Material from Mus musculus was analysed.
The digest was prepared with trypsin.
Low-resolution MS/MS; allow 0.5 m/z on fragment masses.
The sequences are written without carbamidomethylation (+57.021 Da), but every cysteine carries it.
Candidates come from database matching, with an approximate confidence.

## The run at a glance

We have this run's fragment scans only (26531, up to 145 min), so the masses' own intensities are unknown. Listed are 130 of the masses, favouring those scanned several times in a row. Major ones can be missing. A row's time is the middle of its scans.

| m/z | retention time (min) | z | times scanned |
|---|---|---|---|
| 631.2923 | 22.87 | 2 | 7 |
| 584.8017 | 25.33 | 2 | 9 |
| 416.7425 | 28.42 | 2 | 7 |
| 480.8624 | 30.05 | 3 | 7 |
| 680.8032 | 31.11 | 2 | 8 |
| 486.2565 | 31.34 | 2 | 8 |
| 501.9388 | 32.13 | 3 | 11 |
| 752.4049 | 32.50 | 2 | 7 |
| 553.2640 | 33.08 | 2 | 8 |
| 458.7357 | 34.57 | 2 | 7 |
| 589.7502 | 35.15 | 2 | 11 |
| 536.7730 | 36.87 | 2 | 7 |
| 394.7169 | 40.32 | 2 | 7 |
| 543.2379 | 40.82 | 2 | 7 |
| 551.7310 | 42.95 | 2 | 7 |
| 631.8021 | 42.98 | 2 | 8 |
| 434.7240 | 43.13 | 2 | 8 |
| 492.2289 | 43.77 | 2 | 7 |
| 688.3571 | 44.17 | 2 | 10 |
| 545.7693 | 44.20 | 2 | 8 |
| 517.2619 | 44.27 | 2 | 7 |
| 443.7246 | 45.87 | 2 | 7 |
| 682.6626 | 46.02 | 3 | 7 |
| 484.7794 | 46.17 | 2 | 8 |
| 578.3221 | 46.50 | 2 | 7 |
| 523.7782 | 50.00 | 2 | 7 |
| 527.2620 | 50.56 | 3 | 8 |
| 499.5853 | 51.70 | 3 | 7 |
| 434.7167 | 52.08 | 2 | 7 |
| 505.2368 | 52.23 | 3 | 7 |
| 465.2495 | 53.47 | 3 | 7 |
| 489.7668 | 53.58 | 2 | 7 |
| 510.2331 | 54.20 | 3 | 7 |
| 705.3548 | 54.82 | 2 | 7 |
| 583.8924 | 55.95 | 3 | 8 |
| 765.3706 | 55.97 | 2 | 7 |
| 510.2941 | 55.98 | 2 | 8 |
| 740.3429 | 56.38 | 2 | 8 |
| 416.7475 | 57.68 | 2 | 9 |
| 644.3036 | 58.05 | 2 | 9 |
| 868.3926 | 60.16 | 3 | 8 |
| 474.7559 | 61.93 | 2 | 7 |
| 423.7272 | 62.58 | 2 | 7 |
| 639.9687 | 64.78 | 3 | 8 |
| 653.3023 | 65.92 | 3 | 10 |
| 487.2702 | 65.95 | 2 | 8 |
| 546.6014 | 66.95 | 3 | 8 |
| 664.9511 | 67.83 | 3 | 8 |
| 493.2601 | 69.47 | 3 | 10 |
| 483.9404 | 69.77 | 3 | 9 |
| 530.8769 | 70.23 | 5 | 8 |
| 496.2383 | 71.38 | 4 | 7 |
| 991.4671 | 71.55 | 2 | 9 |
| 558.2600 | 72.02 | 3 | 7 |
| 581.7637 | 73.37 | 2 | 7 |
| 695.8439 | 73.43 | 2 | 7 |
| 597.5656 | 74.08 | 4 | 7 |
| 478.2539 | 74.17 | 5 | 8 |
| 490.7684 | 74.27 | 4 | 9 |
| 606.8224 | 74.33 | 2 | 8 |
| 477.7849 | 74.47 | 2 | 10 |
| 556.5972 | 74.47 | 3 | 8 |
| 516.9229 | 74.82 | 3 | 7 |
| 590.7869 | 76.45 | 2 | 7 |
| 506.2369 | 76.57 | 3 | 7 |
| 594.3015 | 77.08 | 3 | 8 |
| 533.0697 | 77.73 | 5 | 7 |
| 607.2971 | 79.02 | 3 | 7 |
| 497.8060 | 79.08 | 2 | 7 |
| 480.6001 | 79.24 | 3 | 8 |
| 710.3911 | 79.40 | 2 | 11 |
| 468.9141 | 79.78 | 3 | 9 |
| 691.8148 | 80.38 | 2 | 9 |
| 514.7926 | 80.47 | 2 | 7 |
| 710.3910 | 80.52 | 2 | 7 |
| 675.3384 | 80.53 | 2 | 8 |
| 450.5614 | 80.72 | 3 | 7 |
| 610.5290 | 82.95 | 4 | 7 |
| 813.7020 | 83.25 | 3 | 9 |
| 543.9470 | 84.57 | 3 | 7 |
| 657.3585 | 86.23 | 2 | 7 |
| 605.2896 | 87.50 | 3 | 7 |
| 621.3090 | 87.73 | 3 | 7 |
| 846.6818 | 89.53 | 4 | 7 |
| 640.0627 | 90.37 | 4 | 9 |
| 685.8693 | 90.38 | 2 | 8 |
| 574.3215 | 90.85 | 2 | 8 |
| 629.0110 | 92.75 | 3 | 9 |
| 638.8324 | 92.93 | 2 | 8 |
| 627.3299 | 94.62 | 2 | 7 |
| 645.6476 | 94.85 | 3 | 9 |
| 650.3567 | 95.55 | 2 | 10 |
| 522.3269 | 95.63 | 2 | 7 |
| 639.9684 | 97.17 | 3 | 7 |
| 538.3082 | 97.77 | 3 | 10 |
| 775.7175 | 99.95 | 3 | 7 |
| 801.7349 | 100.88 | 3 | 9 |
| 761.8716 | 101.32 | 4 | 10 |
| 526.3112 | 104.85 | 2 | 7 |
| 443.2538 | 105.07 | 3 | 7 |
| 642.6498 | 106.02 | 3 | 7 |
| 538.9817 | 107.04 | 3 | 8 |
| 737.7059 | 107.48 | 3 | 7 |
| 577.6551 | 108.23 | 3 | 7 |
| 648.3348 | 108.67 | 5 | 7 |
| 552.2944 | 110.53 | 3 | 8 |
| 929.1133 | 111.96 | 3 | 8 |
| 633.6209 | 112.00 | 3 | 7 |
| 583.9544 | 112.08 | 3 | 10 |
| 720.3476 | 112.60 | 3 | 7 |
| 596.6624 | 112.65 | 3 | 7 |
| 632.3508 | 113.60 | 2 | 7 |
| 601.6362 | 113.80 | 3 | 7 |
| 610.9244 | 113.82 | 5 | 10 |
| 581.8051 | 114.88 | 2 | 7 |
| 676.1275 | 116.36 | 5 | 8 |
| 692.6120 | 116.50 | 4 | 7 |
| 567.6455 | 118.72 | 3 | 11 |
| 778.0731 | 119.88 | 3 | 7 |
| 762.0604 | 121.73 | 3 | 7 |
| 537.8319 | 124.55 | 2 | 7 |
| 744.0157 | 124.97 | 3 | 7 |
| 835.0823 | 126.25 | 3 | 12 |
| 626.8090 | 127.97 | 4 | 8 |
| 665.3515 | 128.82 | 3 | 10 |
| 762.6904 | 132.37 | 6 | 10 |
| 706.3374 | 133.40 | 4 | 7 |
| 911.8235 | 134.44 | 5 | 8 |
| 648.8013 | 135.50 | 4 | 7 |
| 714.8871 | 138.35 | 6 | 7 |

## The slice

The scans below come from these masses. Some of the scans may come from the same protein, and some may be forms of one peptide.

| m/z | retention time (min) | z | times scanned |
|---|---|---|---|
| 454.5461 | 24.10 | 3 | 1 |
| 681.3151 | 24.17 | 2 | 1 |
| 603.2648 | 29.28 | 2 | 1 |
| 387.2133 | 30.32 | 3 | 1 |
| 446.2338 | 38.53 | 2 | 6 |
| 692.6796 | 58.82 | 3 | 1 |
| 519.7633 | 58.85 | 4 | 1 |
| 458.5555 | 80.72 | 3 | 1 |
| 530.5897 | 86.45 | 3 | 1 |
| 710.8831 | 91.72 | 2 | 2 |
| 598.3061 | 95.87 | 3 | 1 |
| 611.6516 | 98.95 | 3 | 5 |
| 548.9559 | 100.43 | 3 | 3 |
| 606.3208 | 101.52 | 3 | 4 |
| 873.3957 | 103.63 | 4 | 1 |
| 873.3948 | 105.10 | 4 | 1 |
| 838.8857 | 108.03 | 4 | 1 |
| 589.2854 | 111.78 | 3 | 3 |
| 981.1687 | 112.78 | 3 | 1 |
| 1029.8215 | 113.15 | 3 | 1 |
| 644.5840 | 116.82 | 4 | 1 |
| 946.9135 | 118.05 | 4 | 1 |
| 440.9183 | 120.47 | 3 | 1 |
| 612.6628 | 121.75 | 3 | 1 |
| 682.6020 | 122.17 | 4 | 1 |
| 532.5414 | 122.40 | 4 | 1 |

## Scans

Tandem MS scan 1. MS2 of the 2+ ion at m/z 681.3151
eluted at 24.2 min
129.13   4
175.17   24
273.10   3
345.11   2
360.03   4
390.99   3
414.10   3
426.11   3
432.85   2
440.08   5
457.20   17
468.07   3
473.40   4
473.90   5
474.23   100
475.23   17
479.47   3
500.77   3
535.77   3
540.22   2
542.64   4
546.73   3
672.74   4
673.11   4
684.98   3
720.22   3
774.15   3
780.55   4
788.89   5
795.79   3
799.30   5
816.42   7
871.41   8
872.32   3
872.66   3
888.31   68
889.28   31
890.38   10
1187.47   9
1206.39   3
Assignment: RGTQVCADPSDR
Confidence: 90%
Protein: C-C motif chemokine 6 (Ccl6, P27784)
Peaks accounted for: [(474.23, "y4"), (888.31, "b8"), (889.28, "b8 iso1"), (175.17, "y1"), (475.23, "y4 iso1"), (457.20, "y4-NH3"), (1187.47, "b11"), (871.41, "b8-NH3"), (360.03, "y3-NH3"), (129.13, "a1"), (273.10, "y2-NH3"), (426.11, "b4-NH3"), (872.32, "b8-NH3 iso1")]

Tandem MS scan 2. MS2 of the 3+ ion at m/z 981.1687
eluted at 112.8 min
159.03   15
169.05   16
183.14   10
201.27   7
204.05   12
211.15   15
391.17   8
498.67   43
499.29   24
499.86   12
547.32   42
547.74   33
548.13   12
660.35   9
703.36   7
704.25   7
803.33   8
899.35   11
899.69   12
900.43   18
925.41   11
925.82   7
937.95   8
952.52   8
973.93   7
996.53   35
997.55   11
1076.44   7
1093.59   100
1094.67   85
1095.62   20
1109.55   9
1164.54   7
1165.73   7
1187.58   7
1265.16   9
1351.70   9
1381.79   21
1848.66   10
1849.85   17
Assignment: KKDFCNDLSTTAPLWAPPPVTAPGTTR
Confidence: 60%
Protein: CD177 antigen (Cd177, Q8R2S8), if the peptide is right
Peaks accounted for: [(1093.59, "y11"), (1094.67, "y11 iso1"), (498.67, "y10++"), (547.32, "y11++"), (996.53, "y10"), (1381.79, "b12"), (159.03, "imm W"), (899.69, "y9"), (997.55, "y10 iso1"), (925.41, "b16++"), (1848.66, "b16"), (703.36, "y7"), (1076.44, "y11-NH3"), (1164.54, "y12"), (973.93, "b17++")]

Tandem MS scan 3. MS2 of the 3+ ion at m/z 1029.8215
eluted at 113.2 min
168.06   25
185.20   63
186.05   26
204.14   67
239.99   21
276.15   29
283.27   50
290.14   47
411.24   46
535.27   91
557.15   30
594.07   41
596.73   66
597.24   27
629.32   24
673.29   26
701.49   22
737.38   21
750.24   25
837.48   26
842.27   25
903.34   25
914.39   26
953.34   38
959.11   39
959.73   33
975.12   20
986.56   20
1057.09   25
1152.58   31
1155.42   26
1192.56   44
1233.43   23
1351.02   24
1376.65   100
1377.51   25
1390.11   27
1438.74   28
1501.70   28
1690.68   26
Assignment: no reliable match

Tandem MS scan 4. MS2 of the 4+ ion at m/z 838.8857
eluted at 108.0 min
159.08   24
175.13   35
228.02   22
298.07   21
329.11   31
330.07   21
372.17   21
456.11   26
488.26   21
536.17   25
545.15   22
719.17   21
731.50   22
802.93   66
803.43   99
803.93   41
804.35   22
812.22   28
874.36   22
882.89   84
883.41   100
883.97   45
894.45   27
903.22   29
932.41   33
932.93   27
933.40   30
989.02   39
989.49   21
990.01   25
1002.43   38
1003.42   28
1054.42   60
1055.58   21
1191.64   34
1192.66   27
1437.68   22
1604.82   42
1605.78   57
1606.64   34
Assignment: HCLSTGSCVSASELVCPAGSTHCYSGVLSLR
Confidence: 99%
Protein: CD177 antigen (Cd177, Q8R2S8)
Peaks accounted for: [(883.41, "y16++"), (802.93, "y15++"), (1054.42, "y9"), (1604.82, "y15"), (989.02, "y18++"), (1002.43, "b9"), (175.13, "y1"), (1191.64, "y10"), (932.41, "y17++"), (329.11, "b6++"), (903.22, "b8"), (1003.42, "b9 iso1"), (1192.66, "y10 iso1"), (894.45, "y8"), (545.15, "b10++"), (731.50, "y7"), (1055.58, "y9 iso1"), (488.26, "y4"), (298.07, "b2"), (719.17, "y13++"), (372.17, "b7++")]

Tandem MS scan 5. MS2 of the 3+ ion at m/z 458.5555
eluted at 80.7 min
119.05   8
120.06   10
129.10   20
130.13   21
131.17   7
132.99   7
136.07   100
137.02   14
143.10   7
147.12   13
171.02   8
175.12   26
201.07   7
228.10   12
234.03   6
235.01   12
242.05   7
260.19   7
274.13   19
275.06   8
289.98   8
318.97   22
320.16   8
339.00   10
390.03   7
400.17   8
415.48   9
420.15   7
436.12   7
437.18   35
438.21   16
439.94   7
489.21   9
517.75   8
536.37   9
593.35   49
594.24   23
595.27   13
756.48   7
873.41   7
Assignment: SCAVAEYGVYVR
Confidence: 99%
Protein: Haptoglobin (Hp, Q61646)
Peaks accounted for: [(136.07, "imm Y"), (593.35, "y5"), (437.18, "y3"), (175.12, "y1"), (594.24, "y5 iso1"), (318.97, "b3"), (274.13, "y2"), (489.21, "b5"), (536.37, "y4"), (400.17, "b4-H2O"), (756.48, "y6")]

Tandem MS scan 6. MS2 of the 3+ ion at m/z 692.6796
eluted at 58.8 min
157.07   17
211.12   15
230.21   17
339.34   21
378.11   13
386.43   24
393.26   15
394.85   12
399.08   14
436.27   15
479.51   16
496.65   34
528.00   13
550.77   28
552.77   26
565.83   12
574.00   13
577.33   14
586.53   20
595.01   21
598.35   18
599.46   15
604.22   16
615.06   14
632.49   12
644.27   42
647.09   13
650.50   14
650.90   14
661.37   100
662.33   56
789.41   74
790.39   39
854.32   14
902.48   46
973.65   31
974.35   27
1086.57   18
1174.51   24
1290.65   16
Assignment: GATHCYKGDIALQGGGLTTR
Confidence: 90%
Protein: CD177 antigen (Cd177, Q8R2S8)
Peaks accounted for: [(661.37, "y7"), (789.41, "y8"), (662.33, "y7 iso1"), (902.48, "y9"), (644.27, "b12++"), (790.39, "y8 iso1"), (973.65, "y10"), (974.35, "y18++"), (1174.51, "b11"), (1086.57, "y11"), (230.21, "b3"), (157.07, "y1-H2O"), (604.22, "y6")]

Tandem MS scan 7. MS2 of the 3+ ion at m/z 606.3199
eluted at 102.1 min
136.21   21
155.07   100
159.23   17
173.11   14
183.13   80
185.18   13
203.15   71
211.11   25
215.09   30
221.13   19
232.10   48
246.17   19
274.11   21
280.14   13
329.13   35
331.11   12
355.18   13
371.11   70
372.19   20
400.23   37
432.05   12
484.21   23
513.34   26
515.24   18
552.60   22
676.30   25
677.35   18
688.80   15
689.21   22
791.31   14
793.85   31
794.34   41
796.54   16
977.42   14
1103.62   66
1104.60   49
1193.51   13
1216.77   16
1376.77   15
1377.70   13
Assignment: VMPICLPSKDYIAPGR
Confidence: 99%
Protein: Haptoglobin (Hp, Q61646)
Peaks accounted for: [(203.15, "a2"), (1103.62, "y10"), (1104.60, "y10 iso1"), (232.10, "y2"), (794.34, "y14++"), (400.23, "y4"), (329.13, "y3"), (215.09, "y2-NH3"), (513.34, "y5"), (676.30, "y6"), (689.21, "y12++"), (552.60, "y10++"), (136.21, "imm Y"), (221.13, "b4++"), (1216.77, "y11"), (1376.77, "y12"), (791.31, "y7"), (1377.70, "y12 iso1")]

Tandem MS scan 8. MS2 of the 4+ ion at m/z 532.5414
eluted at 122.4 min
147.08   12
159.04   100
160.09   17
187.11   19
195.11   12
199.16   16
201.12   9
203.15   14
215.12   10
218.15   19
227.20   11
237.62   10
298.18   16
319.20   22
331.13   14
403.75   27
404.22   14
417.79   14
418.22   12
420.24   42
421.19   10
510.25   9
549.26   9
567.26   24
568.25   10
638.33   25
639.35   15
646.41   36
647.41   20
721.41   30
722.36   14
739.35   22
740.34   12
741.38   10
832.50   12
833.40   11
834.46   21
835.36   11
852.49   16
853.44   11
Assignment: HGLTTGATLISDQWLLTTAK
Confidence: 99%
Protein: Haptoglobin (Hp, Q61646)
Peaks accounted for: [(159.04, "imm W"), (420.24, "y4"), (646.41, "y6"), (721.41, "b8-H2O"), (638.33, "b7 or y11++"), (567.26, "b6"), (319.20, "y3"), (739.35, "b8"), (834.46, "b9-H2O"), (218.15, "y2"), (852.49, "b9"), (722.36, "b8-H2O iso1"), (147.08, "y1"), (195.11, "b2"), (832.50, "y7"), (740.34, "b8 iso1"), (853.44, "b9 iso1"), (835.36, "b9-H2O iso1"), (568.25, "b6 iso1"), (421.19, "y4 iso1"), (549.26, "b6-H2O"), (201.12, "y2-NH3"), (510.25, "b5")]

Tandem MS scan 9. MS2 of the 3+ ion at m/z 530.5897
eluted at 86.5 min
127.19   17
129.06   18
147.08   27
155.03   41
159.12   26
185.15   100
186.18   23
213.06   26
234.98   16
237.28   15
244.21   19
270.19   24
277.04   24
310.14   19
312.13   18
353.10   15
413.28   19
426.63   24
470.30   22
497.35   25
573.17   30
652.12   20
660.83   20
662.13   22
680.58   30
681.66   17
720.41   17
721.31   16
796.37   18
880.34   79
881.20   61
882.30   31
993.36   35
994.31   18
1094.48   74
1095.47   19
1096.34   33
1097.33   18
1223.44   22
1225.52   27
Assignment: LVGPETLCFCTHR
Confidence: 99%
Protein: Protein FAM221A (Fam221a, Q8C790)
Peaks accounted for: [(185.15, "a2"), (880.34, "y6"), (1094.48, "y8"), (993.36, "y7"), (573.17, "y4"), (213.06, "b2"), (497.35, "y7++"), (270.19, "b3"), (426.63, "b8-H2O++"), (1223.44, "y9"), (660.83, "y10++"), (413.28, "y3"), (1095.47, "y8 iso1"), (994.31, "y7 iso1"), (312.13, "y2"), (720.41, "y5")]

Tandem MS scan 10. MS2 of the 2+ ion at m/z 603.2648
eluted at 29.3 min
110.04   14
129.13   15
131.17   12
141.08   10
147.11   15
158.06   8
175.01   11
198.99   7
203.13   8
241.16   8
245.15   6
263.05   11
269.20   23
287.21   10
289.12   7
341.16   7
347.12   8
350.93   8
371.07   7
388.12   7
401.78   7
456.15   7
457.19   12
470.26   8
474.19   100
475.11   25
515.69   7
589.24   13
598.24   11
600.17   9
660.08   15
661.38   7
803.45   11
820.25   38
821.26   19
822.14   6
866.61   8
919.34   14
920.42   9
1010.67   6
Assignment: GTQVCADPSDR
Confidence: 99%
Protein: C-C motif chemokine 6 (Ccl6, P27784)
Peaks accounted for: [(474.19, "y4"), (820.25, "y7"), (475.11, "y4 iso1"), (269.20, "b3-H2O"), (821.26, "y7 iso1"), (919.34, "y8"), (589.24, "y5"), (131.17, "a2"), (457.19, "y4-NH3"), (175.01, "y1"), (287.21, "b3"), (141.08, "b2-H2O"), (600.17, "b6-NH3"), (920.42, "y8 iso1"), (158.06, "y1-NH3"), (401.78, "y7-H2O++"), (456.15, "y4-H2O")]

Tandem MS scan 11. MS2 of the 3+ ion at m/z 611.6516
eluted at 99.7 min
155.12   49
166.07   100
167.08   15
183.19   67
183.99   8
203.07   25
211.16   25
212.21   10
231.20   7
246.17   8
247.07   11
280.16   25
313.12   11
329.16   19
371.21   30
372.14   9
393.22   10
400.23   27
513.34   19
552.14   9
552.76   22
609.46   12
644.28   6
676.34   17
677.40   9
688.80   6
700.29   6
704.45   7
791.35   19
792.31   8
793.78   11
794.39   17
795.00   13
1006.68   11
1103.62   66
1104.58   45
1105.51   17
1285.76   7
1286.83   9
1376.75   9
Relative to scan 7, this peptide measures about 16.00 Da heavier. Shared peaks include scan 7's y5, y6, y7, y10, y10++, y12, y12++ and y14++.
Assignment: VM[Oxidation]PICLPSKDYIAPGR
Confidence: 99%
Protein: Haptoglobin (Hp, Q61646)
Peaks accounted for: [(1103.62, "y10"), (1104.58, "y10 iso1"), (400.23, "y4"), (552.76, "y10++"), (513.34, "y5"), (329.16, "y3"), (791.35, "y7"), (676.34, "y6"), (794.39, "y14++"), (247.07, "b2"), (677.40, "y6 iso1"), (1376.75, "y12"), (792.31, "y7 iso1"), (688.80, "y12++")]

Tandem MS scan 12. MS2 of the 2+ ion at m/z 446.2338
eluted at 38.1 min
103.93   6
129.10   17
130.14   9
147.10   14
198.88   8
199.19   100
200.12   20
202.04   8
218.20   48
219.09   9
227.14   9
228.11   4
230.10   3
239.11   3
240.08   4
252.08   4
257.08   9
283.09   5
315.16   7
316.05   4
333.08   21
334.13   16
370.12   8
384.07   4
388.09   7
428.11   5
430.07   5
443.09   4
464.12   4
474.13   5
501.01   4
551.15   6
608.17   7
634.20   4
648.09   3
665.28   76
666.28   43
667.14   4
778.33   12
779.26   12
Assignment: IIGGSMDAK
Confidence: 99%
Protein: Haptoglobin (Hp, Q61646)
Peaks accounted for: [(199.19, "a2"), (665.28, "y7"), (218.20, "y2"), (666.28, "y7 iso1"), (333.08, "y3 or y7++"), (129.10, "y1-H2O"), (147.10, "y1"), (778.33, "y8"), (227.14, "b2"), (315.16, "y3-H2O"), (608.17, "y6"), (551.15, "y5"), (103.93, "imm M"), (428.11, "b5"), (464.12, "y4")]

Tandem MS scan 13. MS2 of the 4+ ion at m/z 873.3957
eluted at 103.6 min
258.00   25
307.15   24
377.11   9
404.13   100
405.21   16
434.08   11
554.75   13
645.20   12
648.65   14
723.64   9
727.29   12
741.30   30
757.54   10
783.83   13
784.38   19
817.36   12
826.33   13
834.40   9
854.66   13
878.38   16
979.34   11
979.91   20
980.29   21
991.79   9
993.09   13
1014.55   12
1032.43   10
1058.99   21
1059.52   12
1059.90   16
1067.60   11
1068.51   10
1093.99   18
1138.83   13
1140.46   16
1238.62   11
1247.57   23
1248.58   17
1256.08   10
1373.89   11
Assignment: RYNPPIIHQGFQDTSSDCCFSYATQIPCK
Confidence: 99%
Protein: C-C motif chemokine 6 (Ccl6, P27784)
Peaks accounted for: [(404.13, "y3"), (741.30, "b6"), (307.15, "y2"), (1058.99, "b18++"), (980.29, "y8"), (405.21, "y3 iso1"), (878.38, "b15++"), (1138.83, "b19++"), (783.83, "b13++"), (645.20, "y5"), (817.36, "y7"), (979.34, "b17++"), (434.08, "b3"), (1067.60, "y9"), (1256.08, "b21++"), (834.40, "b14++")]

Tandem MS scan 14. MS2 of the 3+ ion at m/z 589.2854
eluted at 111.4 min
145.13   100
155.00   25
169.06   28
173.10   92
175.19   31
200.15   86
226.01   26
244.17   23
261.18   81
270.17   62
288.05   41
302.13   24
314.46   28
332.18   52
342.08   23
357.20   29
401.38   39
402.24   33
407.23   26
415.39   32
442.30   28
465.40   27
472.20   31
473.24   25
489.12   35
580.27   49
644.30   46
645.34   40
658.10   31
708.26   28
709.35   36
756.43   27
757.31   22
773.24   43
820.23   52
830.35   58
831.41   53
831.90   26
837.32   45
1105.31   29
Assignment: ATDLKDWVQETM[Oxidation]AKN
Confidence: 99%
Protein: Haptoglobin (Hp, Q61646)
Peaks accounted for: [(145.13, "a2"), (173.10, "b2"), (261.18, "y2"), (830.35, "b7"), (332.18, "y3"), (580.27, "y5"), (644.30, "b6 or b11++"), (837.32, "y7"), (288.05, "b3"), (709.35, "y6"), (465.40, "b8++"), (155.00, "b2-H2O"), (244.17, "y2-NH3")]

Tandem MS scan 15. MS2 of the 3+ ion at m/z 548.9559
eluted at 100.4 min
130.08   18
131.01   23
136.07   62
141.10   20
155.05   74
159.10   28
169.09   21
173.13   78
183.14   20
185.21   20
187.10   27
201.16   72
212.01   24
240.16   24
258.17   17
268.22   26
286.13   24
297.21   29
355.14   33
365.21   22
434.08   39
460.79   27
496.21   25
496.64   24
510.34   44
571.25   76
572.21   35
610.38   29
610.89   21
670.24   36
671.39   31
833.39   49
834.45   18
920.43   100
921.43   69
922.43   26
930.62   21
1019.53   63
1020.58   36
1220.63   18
Assignment: TGPGISIVSYVHVCR
Confidence: 99%
Protein: CD177 antigen (Cd177, Q8R2S8)
Peaks accounted for: [(920.43, "y7"), (571.25, "y4"), (921.43, "y7 iso1"), (1019.53, "y8"), (136.07, "imm Y"), (833.39, "y6"), (510.34, "y8++"), (434.08, "y3"), (1020.58, "y8 iso1"), (670.24, "y5"), (572.21, "y4 iso1"), (610.38, "y10++"), (159.10, "b2"), (460.79, "y7++"), (286.13, "y4++"), (496.64, "y13+++"), (131.01, "a2"), (141.10, "b2-H2O"), (834.45, "y6 iso1")]

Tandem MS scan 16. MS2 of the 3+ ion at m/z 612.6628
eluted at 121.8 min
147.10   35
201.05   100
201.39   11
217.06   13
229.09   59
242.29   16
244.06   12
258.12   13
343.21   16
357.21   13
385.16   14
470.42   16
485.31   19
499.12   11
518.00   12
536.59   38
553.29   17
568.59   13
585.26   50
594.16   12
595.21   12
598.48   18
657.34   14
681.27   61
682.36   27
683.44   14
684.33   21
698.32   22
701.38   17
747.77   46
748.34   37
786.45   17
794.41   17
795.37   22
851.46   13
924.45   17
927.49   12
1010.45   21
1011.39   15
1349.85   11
Assignment: DLIKDLKSELSGNFEK
Confidence: 99%
Protein: Annexin A11 (Anxa11, P97384)
Peaks accounted for: [(201.05, "a2"), (681.27, "y6"), (229.09, "b2"), (585.26, "b5"), (747.77, "y13++"), (536.59, "y14+++"), (147.10, "y1"), (682.36, "y6 iso1"), (795.37, "y14-H2O++"), (698.32, "b6 or b13-H2O++"), (1010.45, "y9"), (684.33, "y12++"), (794.41, "y7"), (1011.39, "y9 iso1"), (258.12, "y2-H2O"), (594.16, "y5"), (499.12, "y13+++")]

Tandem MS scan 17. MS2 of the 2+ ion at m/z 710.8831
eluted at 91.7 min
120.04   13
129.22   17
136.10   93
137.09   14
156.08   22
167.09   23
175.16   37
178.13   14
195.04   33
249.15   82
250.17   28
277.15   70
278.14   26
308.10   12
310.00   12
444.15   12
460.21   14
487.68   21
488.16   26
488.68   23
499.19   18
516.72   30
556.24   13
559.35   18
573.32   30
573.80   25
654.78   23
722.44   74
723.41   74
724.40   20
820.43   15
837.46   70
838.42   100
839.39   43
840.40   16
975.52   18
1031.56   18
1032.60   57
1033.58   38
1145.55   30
Assignment: no confident match

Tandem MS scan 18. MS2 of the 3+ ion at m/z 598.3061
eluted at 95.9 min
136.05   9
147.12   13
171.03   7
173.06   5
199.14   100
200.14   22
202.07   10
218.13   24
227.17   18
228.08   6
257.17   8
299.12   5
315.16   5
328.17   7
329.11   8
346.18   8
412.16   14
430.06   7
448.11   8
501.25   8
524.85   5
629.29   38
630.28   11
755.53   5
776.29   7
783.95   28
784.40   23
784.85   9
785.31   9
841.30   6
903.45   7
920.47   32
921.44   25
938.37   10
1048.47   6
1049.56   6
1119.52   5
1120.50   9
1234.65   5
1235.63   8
Compared with scan 12, the neutral mass is about 901.44 Da heavier. Recurring here: scan 12's b2, y1 and y2.
Assignment: IIGGSMDAKGSFPWQAK
Confidence: 99%
Protein: Haptoglobin (Hp, Q61646)
Peaks accounted for: [(199.14, "a2"), (629.29, "y5"), (920.47, "y8"), (783.95, "y15++"), (218.13, "y2"), (227.17, "b2"), (412.16, "y11+++"), (147.12, "y1"), (630.28, "y5 iso1"), (329.11, "y3-NH3"), (346.18, "y3"), (903.45, "y8-NH3"), (328.17, "y3-H2O"), (776.29, "y6"), (1048.47, "y9"), (315.16, "y5++"), (755.53, "y14++"), (1234.65, "y11"), (524.85, "y9++"), (1119.52, "y10")]

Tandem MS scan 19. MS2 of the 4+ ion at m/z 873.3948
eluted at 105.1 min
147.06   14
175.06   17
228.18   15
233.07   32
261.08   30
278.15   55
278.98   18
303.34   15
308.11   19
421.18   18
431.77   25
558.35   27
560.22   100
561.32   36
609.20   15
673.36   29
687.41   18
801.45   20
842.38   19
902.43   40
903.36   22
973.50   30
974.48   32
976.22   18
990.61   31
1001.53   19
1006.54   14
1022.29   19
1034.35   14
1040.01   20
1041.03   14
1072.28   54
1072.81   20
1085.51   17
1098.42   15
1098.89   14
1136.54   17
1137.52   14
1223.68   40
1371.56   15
Assignment: YNPPIIHQGFQDTSSDCCFSYATQIPCKR
Confidence: 99%
Protein: C-C motif chemokine 6 (Ccl6, P27784)
Peaks accounted for: [(560.22, "y4"), (278.15, "b2"), (1072.28, "y27+++"), (902.43, "y7"), (1223.68, "y10"), (561.32, "y4 iso1"), (990.61, "y16++"), (973.50, "y8"), (261.08, "b2-NH3"), (673.36, "y5"), (801.45, "y6"), (175.06, "y1"), (1136.54, "y9"), (303.34, "y2"), (1098.42, "y18++"), (1137.52, "y9 iso1")]

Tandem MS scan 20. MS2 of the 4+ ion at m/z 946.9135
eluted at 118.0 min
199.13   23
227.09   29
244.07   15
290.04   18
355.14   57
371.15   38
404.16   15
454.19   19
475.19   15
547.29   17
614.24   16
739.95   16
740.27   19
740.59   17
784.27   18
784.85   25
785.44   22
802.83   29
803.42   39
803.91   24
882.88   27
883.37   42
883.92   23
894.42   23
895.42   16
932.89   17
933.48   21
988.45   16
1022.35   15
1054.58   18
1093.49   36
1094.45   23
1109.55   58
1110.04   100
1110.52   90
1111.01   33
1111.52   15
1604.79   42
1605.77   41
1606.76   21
Assignment: CPLCFSEQACENAPEQVCPAGSTHCYSGVLSLR
Confidence: 90%
Protein: CD177 antigen (Cd177, Q8R2S8)
Peaks accounted for: [(1109.55, "y20++"), (1604.79, "y15"), (883.37, "y16++"), (1605.77, "y15 iso1"), (371.15, "b3"), (1093.49, "b9"), (802.83, "y15++"), (894.42, "y8 or b7"), (1094.45, "b9 iso1"), (740.27, "y20+++"), (784.27, "b13++"), (1054.58, "y9"), (932.89, "y17++"), (547.29, "b9++"), (1022.35, "b8")]

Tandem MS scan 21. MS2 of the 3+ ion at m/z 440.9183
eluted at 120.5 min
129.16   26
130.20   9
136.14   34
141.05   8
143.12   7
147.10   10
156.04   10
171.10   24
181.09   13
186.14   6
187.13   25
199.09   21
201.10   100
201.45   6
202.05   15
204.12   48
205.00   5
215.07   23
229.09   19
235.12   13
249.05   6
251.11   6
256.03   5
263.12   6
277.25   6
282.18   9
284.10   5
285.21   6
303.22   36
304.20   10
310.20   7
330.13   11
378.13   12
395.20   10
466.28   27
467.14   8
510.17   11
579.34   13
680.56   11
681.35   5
Assignment: DITPTLTLYVGK
Confidence: 99%
Protein: Haptoglobin (Hp, Q61646)
Peaks accounted for: [(201.10, "a2"), (204.12, "y2"), (303.22, "y3"), (136.14, "imm Y"), (466.28, "y4"), (129.16, "y1-H2O"), (187.13, "y2-NH3"), (229.09, "b2"), (579.34, "y5"), (330.13, "b3"), (510.17, "b5-H2O or b9++"), (147.10, "y1"), (467.14, "y4 iso1"), (186.14, "y2-H2O"), (285.21, "y3-H2O")]

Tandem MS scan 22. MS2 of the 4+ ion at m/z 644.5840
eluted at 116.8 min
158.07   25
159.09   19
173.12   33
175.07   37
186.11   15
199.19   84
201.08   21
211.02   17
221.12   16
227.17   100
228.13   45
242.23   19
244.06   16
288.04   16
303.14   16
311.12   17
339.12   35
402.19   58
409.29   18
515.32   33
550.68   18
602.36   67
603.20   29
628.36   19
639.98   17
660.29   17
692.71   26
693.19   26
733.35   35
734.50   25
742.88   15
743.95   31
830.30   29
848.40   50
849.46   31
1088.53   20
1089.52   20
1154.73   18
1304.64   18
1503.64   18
Assignment: LLISLSQGNRDESTNVDMSLVQR
Confidence: 90%
Protein: Annexin A11 (Anxa11, P97384)
Peaks accounted for: [(227.17, "b2"), (199.19, "a2"), (602.36, "y5"), (402.19, "y3"), (848.40, "y7"), (175.07, "y1"), (733.35, "y6"), (515.32, "y4"), (849.46, "y7 iso1"), (830.30, "y7-H2O"), (603.20, "y5 iso1"), (158.07, "y1-NH3"), (409.29, "b4-H2O"), (550.68, "y14+++"), (639.98, "parent-H2O++++"), (303.14, "y2")]

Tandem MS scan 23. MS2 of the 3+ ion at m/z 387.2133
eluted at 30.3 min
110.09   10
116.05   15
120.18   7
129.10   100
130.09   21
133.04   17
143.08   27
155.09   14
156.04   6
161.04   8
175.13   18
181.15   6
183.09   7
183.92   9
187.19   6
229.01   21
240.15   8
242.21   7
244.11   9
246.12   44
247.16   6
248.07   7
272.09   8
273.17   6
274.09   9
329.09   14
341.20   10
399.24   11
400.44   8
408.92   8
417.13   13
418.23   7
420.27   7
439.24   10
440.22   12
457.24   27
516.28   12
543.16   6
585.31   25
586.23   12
Assignment: CLSTLKQGPR
Confidence: 99%
Protein: C-C motif chemokine 6 (Ccl6, P27784)
Peaks accounted for: [(246.12, "a2"), (457.24, "y4"), (585.31, "y5"), (175.13, "y1"), (133.04, "a1"), (329.09, "y3"), (440.22, "y4-NH3"), (586.23, "y5 iso1"), (439.24, "y4-H2O"), (274.09, "b2"), (272.09, "y2")]

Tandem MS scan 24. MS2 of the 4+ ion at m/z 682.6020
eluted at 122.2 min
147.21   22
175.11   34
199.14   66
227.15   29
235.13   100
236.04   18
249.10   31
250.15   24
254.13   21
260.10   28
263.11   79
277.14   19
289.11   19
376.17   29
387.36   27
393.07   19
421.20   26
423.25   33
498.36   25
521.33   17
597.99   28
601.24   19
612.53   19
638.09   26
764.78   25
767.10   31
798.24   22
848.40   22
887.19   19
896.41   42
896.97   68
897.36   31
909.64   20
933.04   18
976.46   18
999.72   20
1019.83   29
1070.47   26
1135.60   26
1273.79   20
Assignment: VYLLTTSSAPYCVHHSLVEFYLK
Confidence: 90%
Protein: Phospholipase A1 member A (Pla1a, Q8VI78)
Peaks accounted for: [(235.13, "a2"), (263.11, "b2"), (896.41, "y14++"), (423.25, "y3"), (376.17, "b3"), (597.99, "y14+++"), (260.10, "y2"), (1135.60, "y9"), (1070.47, "b19-H2O++"), (147.21, "y1"), (848.40, "y13++ or b8-NH3")]

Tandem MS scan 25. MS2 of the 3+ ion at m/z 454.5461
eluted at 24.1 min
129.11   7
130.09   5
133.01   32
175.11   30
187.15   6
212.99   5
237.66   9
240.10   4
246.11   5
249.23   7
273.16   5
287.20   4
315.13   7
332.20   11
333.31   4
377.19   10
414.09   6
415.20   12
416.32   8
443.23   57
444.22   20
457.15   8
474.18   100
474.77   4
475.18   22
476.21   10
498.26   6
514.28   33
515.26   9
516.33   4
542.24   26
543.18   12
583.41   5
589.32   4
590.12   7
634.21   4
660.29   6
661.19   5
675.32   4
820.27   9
Compared with scan 10, the neutral mass is about 156.10 Da heavier. Shared peaks include scan 10's y1, y4, y5 and y7. Shifted by that mass: that scan's b3 to 443.23 (b4 here).
Assignment: RGTQVCADPSDR
Confidence: 99%
Protein: C-C motif chemokine 6 (Ccl6, P27784)
Peaks accounted for: [(474.18, "y4"), (443.23, "b4"), (514.28, "a5"), (175.11, "y1"), (542.24, "b5"), (444.22, "b4 iso1"), (543.18, "b5 iso1"), (415.20, "a4"), (377.19, "y3"), (820.27, "y7"), (237.66, "y4++"), (457.15, "y4-NH3"), (129.11, "a1"), (315.13, "b3"), (660.29, "y6"), (273.16, "y2-NH3"), (589.32, "y5"), (287.20, "a3")]

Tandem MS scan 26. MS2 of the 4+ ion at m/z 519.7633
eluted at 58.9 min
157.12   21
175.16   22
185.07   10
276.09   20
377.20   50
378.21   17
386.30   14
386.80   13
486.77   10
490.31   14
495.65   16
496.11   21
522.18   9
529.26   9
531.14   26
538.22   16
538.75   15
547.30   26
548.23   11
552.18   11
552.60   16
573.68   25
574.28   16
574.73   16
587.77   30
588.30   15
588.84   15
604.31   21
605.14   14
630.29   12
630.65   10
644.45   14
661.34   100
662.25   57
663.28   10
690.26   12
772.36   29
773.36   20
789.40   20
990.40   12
Same neutral mass as scan 6, in a different charge state and at about the same time. The peaks in common include that scan's b12++, y6, y7 and y8.
Assignment: GATHCYKGDIALQGGGLTTR
Confidence: 99%
Protein: CD177 antigen (Cd177, Q8R2S8)
Peaks accounted for: [(661.34, "y7"), (662.25, "y7 iso1"), (377.20, "y3"), (587.77, "b11++"), (772.36, "y8-NH3"), (547.30, "y5"), (175.16, "y1"), (604.31, "y6"), (157.12, "y1-H2O"), (789.40, "y8"), (276.09, "y2"), (378.21, "y3 iso1"), (495.65, "b9++"), (644.45, "b12++"), (490.31, "y4"), (990.40, "b9"), (630.29, "y13++"), (690.26, "b6"), (552.18, "b10++"), (548.23, "y5 iso1"), (529.26, "y5-H2O")]

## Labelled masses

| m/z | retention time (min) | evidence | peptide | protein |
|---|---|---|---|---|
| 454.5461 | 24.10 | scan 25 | RGTQVCADPSDR | Ccl6 |
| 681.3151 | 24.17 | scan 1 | RGTQVCADPSDR | Ccl6 |
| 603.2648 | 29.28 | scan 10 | GTQVCADPSDR | Ccl6 |
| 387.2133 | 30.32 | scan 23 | CLSTLKQGPR | Ccl6 |
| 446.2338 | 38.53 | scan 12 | IIGGSMDAK | Hp |
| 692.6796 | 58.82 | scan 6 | GATHCYKGDIALQGGGLTTR | Cd177 |
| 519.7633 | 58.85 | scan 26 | GATHCYKGDIALQGGGLTTR | Cd177 |
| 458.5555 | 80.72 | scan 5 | SCAVAEYGVYVR | Hp |
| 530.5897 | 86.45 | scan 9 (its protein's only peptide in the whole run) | LVGPETLCFCTHR | Fam221a (rests on one peptide) |
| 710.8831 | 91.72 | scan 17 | not assigned | - |
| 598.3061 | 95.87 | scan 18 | IIGGSMDAKGSFPWQAK | Hp |
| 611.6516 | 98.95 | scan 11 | VM[Oxidation]PICLPSKDYIAPGR | Hp |
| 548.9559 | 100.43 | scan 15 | TGPGISIVSYVHVCR | Cd177 |
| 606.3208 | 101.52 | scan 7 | VMPICLPSKDYIAPGR | Hp |
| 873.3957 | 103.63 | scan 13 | RYNPPIIHQGFQDTSSDCCFSYATQIPCK | Ccl6 |
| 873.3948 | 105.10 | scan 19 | YNPPIIHQGFQDTSSDCCFSYATQIPCKR | Ccl6 |
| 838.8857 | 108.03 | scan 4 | HCLSTGSCVSASELVCPAGSTHCYSGVLSLR | Cd177 |
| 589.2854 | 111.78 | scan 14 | ATDLKDWVQETM[Oxidation]AKN | Hp |
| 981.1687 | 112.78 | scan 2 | KKDFCNDLSTTAPLWAPPPVTAPGTTR (uncertain) | Cd177, if the peptide is right |
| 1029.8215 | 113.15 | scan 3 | not assigned | - |
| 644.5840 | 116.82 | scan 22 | LLISLSQGNRDESTNVDMSLVQR | Anxa11 |
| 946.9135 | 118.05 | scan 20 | CPLCFSEQACENAPEQVCPAGSTHCYSGVLSLR | Cd177 |
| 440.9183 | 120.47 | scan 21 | DITPTLTLYVGK | Hp |
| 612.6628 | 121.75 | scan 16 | DLIKDLKSELSGNFEK | Anxa11 |
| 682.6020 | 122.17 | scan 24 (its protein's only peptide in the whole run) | VYLLTTSSAPYCVHHSLVEFYLK | Pla1a (rests on one peptide) |
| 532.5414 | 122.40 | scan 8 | HGLTTGATLISDQWLLTTAK | Hp |

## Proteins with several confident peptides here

- Scans 1, 10, 13, 19, 23 and 25: 5 peptides of C-C motif chemokine 6 (Ccl6, P27784). These scans cover residues 33-62, 84-95 and 100-109 of its 116 residues.
- Scans 4, 6, 15, 20 and 26: 4 peptides of CD177 antigen (Cd177, Q8R2S8). These scans cover residues 280-294, 324-354, 511-543 and 726-745 of its 817 residues. Scan 2 may belong here too.
- Scans 5, 7, 8, 11, 12, 14, 18 and 21: 7 peptides of Haptoglobin (Hp, Q61646). These scans cover residues 103-119, 124-143, 157-168, 203-218 and 321-347 of its 347 residues.
- Scans 16 and 22: 2 peptides of Annexin A11 (Anxa11, P97384). These scans cover residues 247-262 and 335-357 of its 503 residues.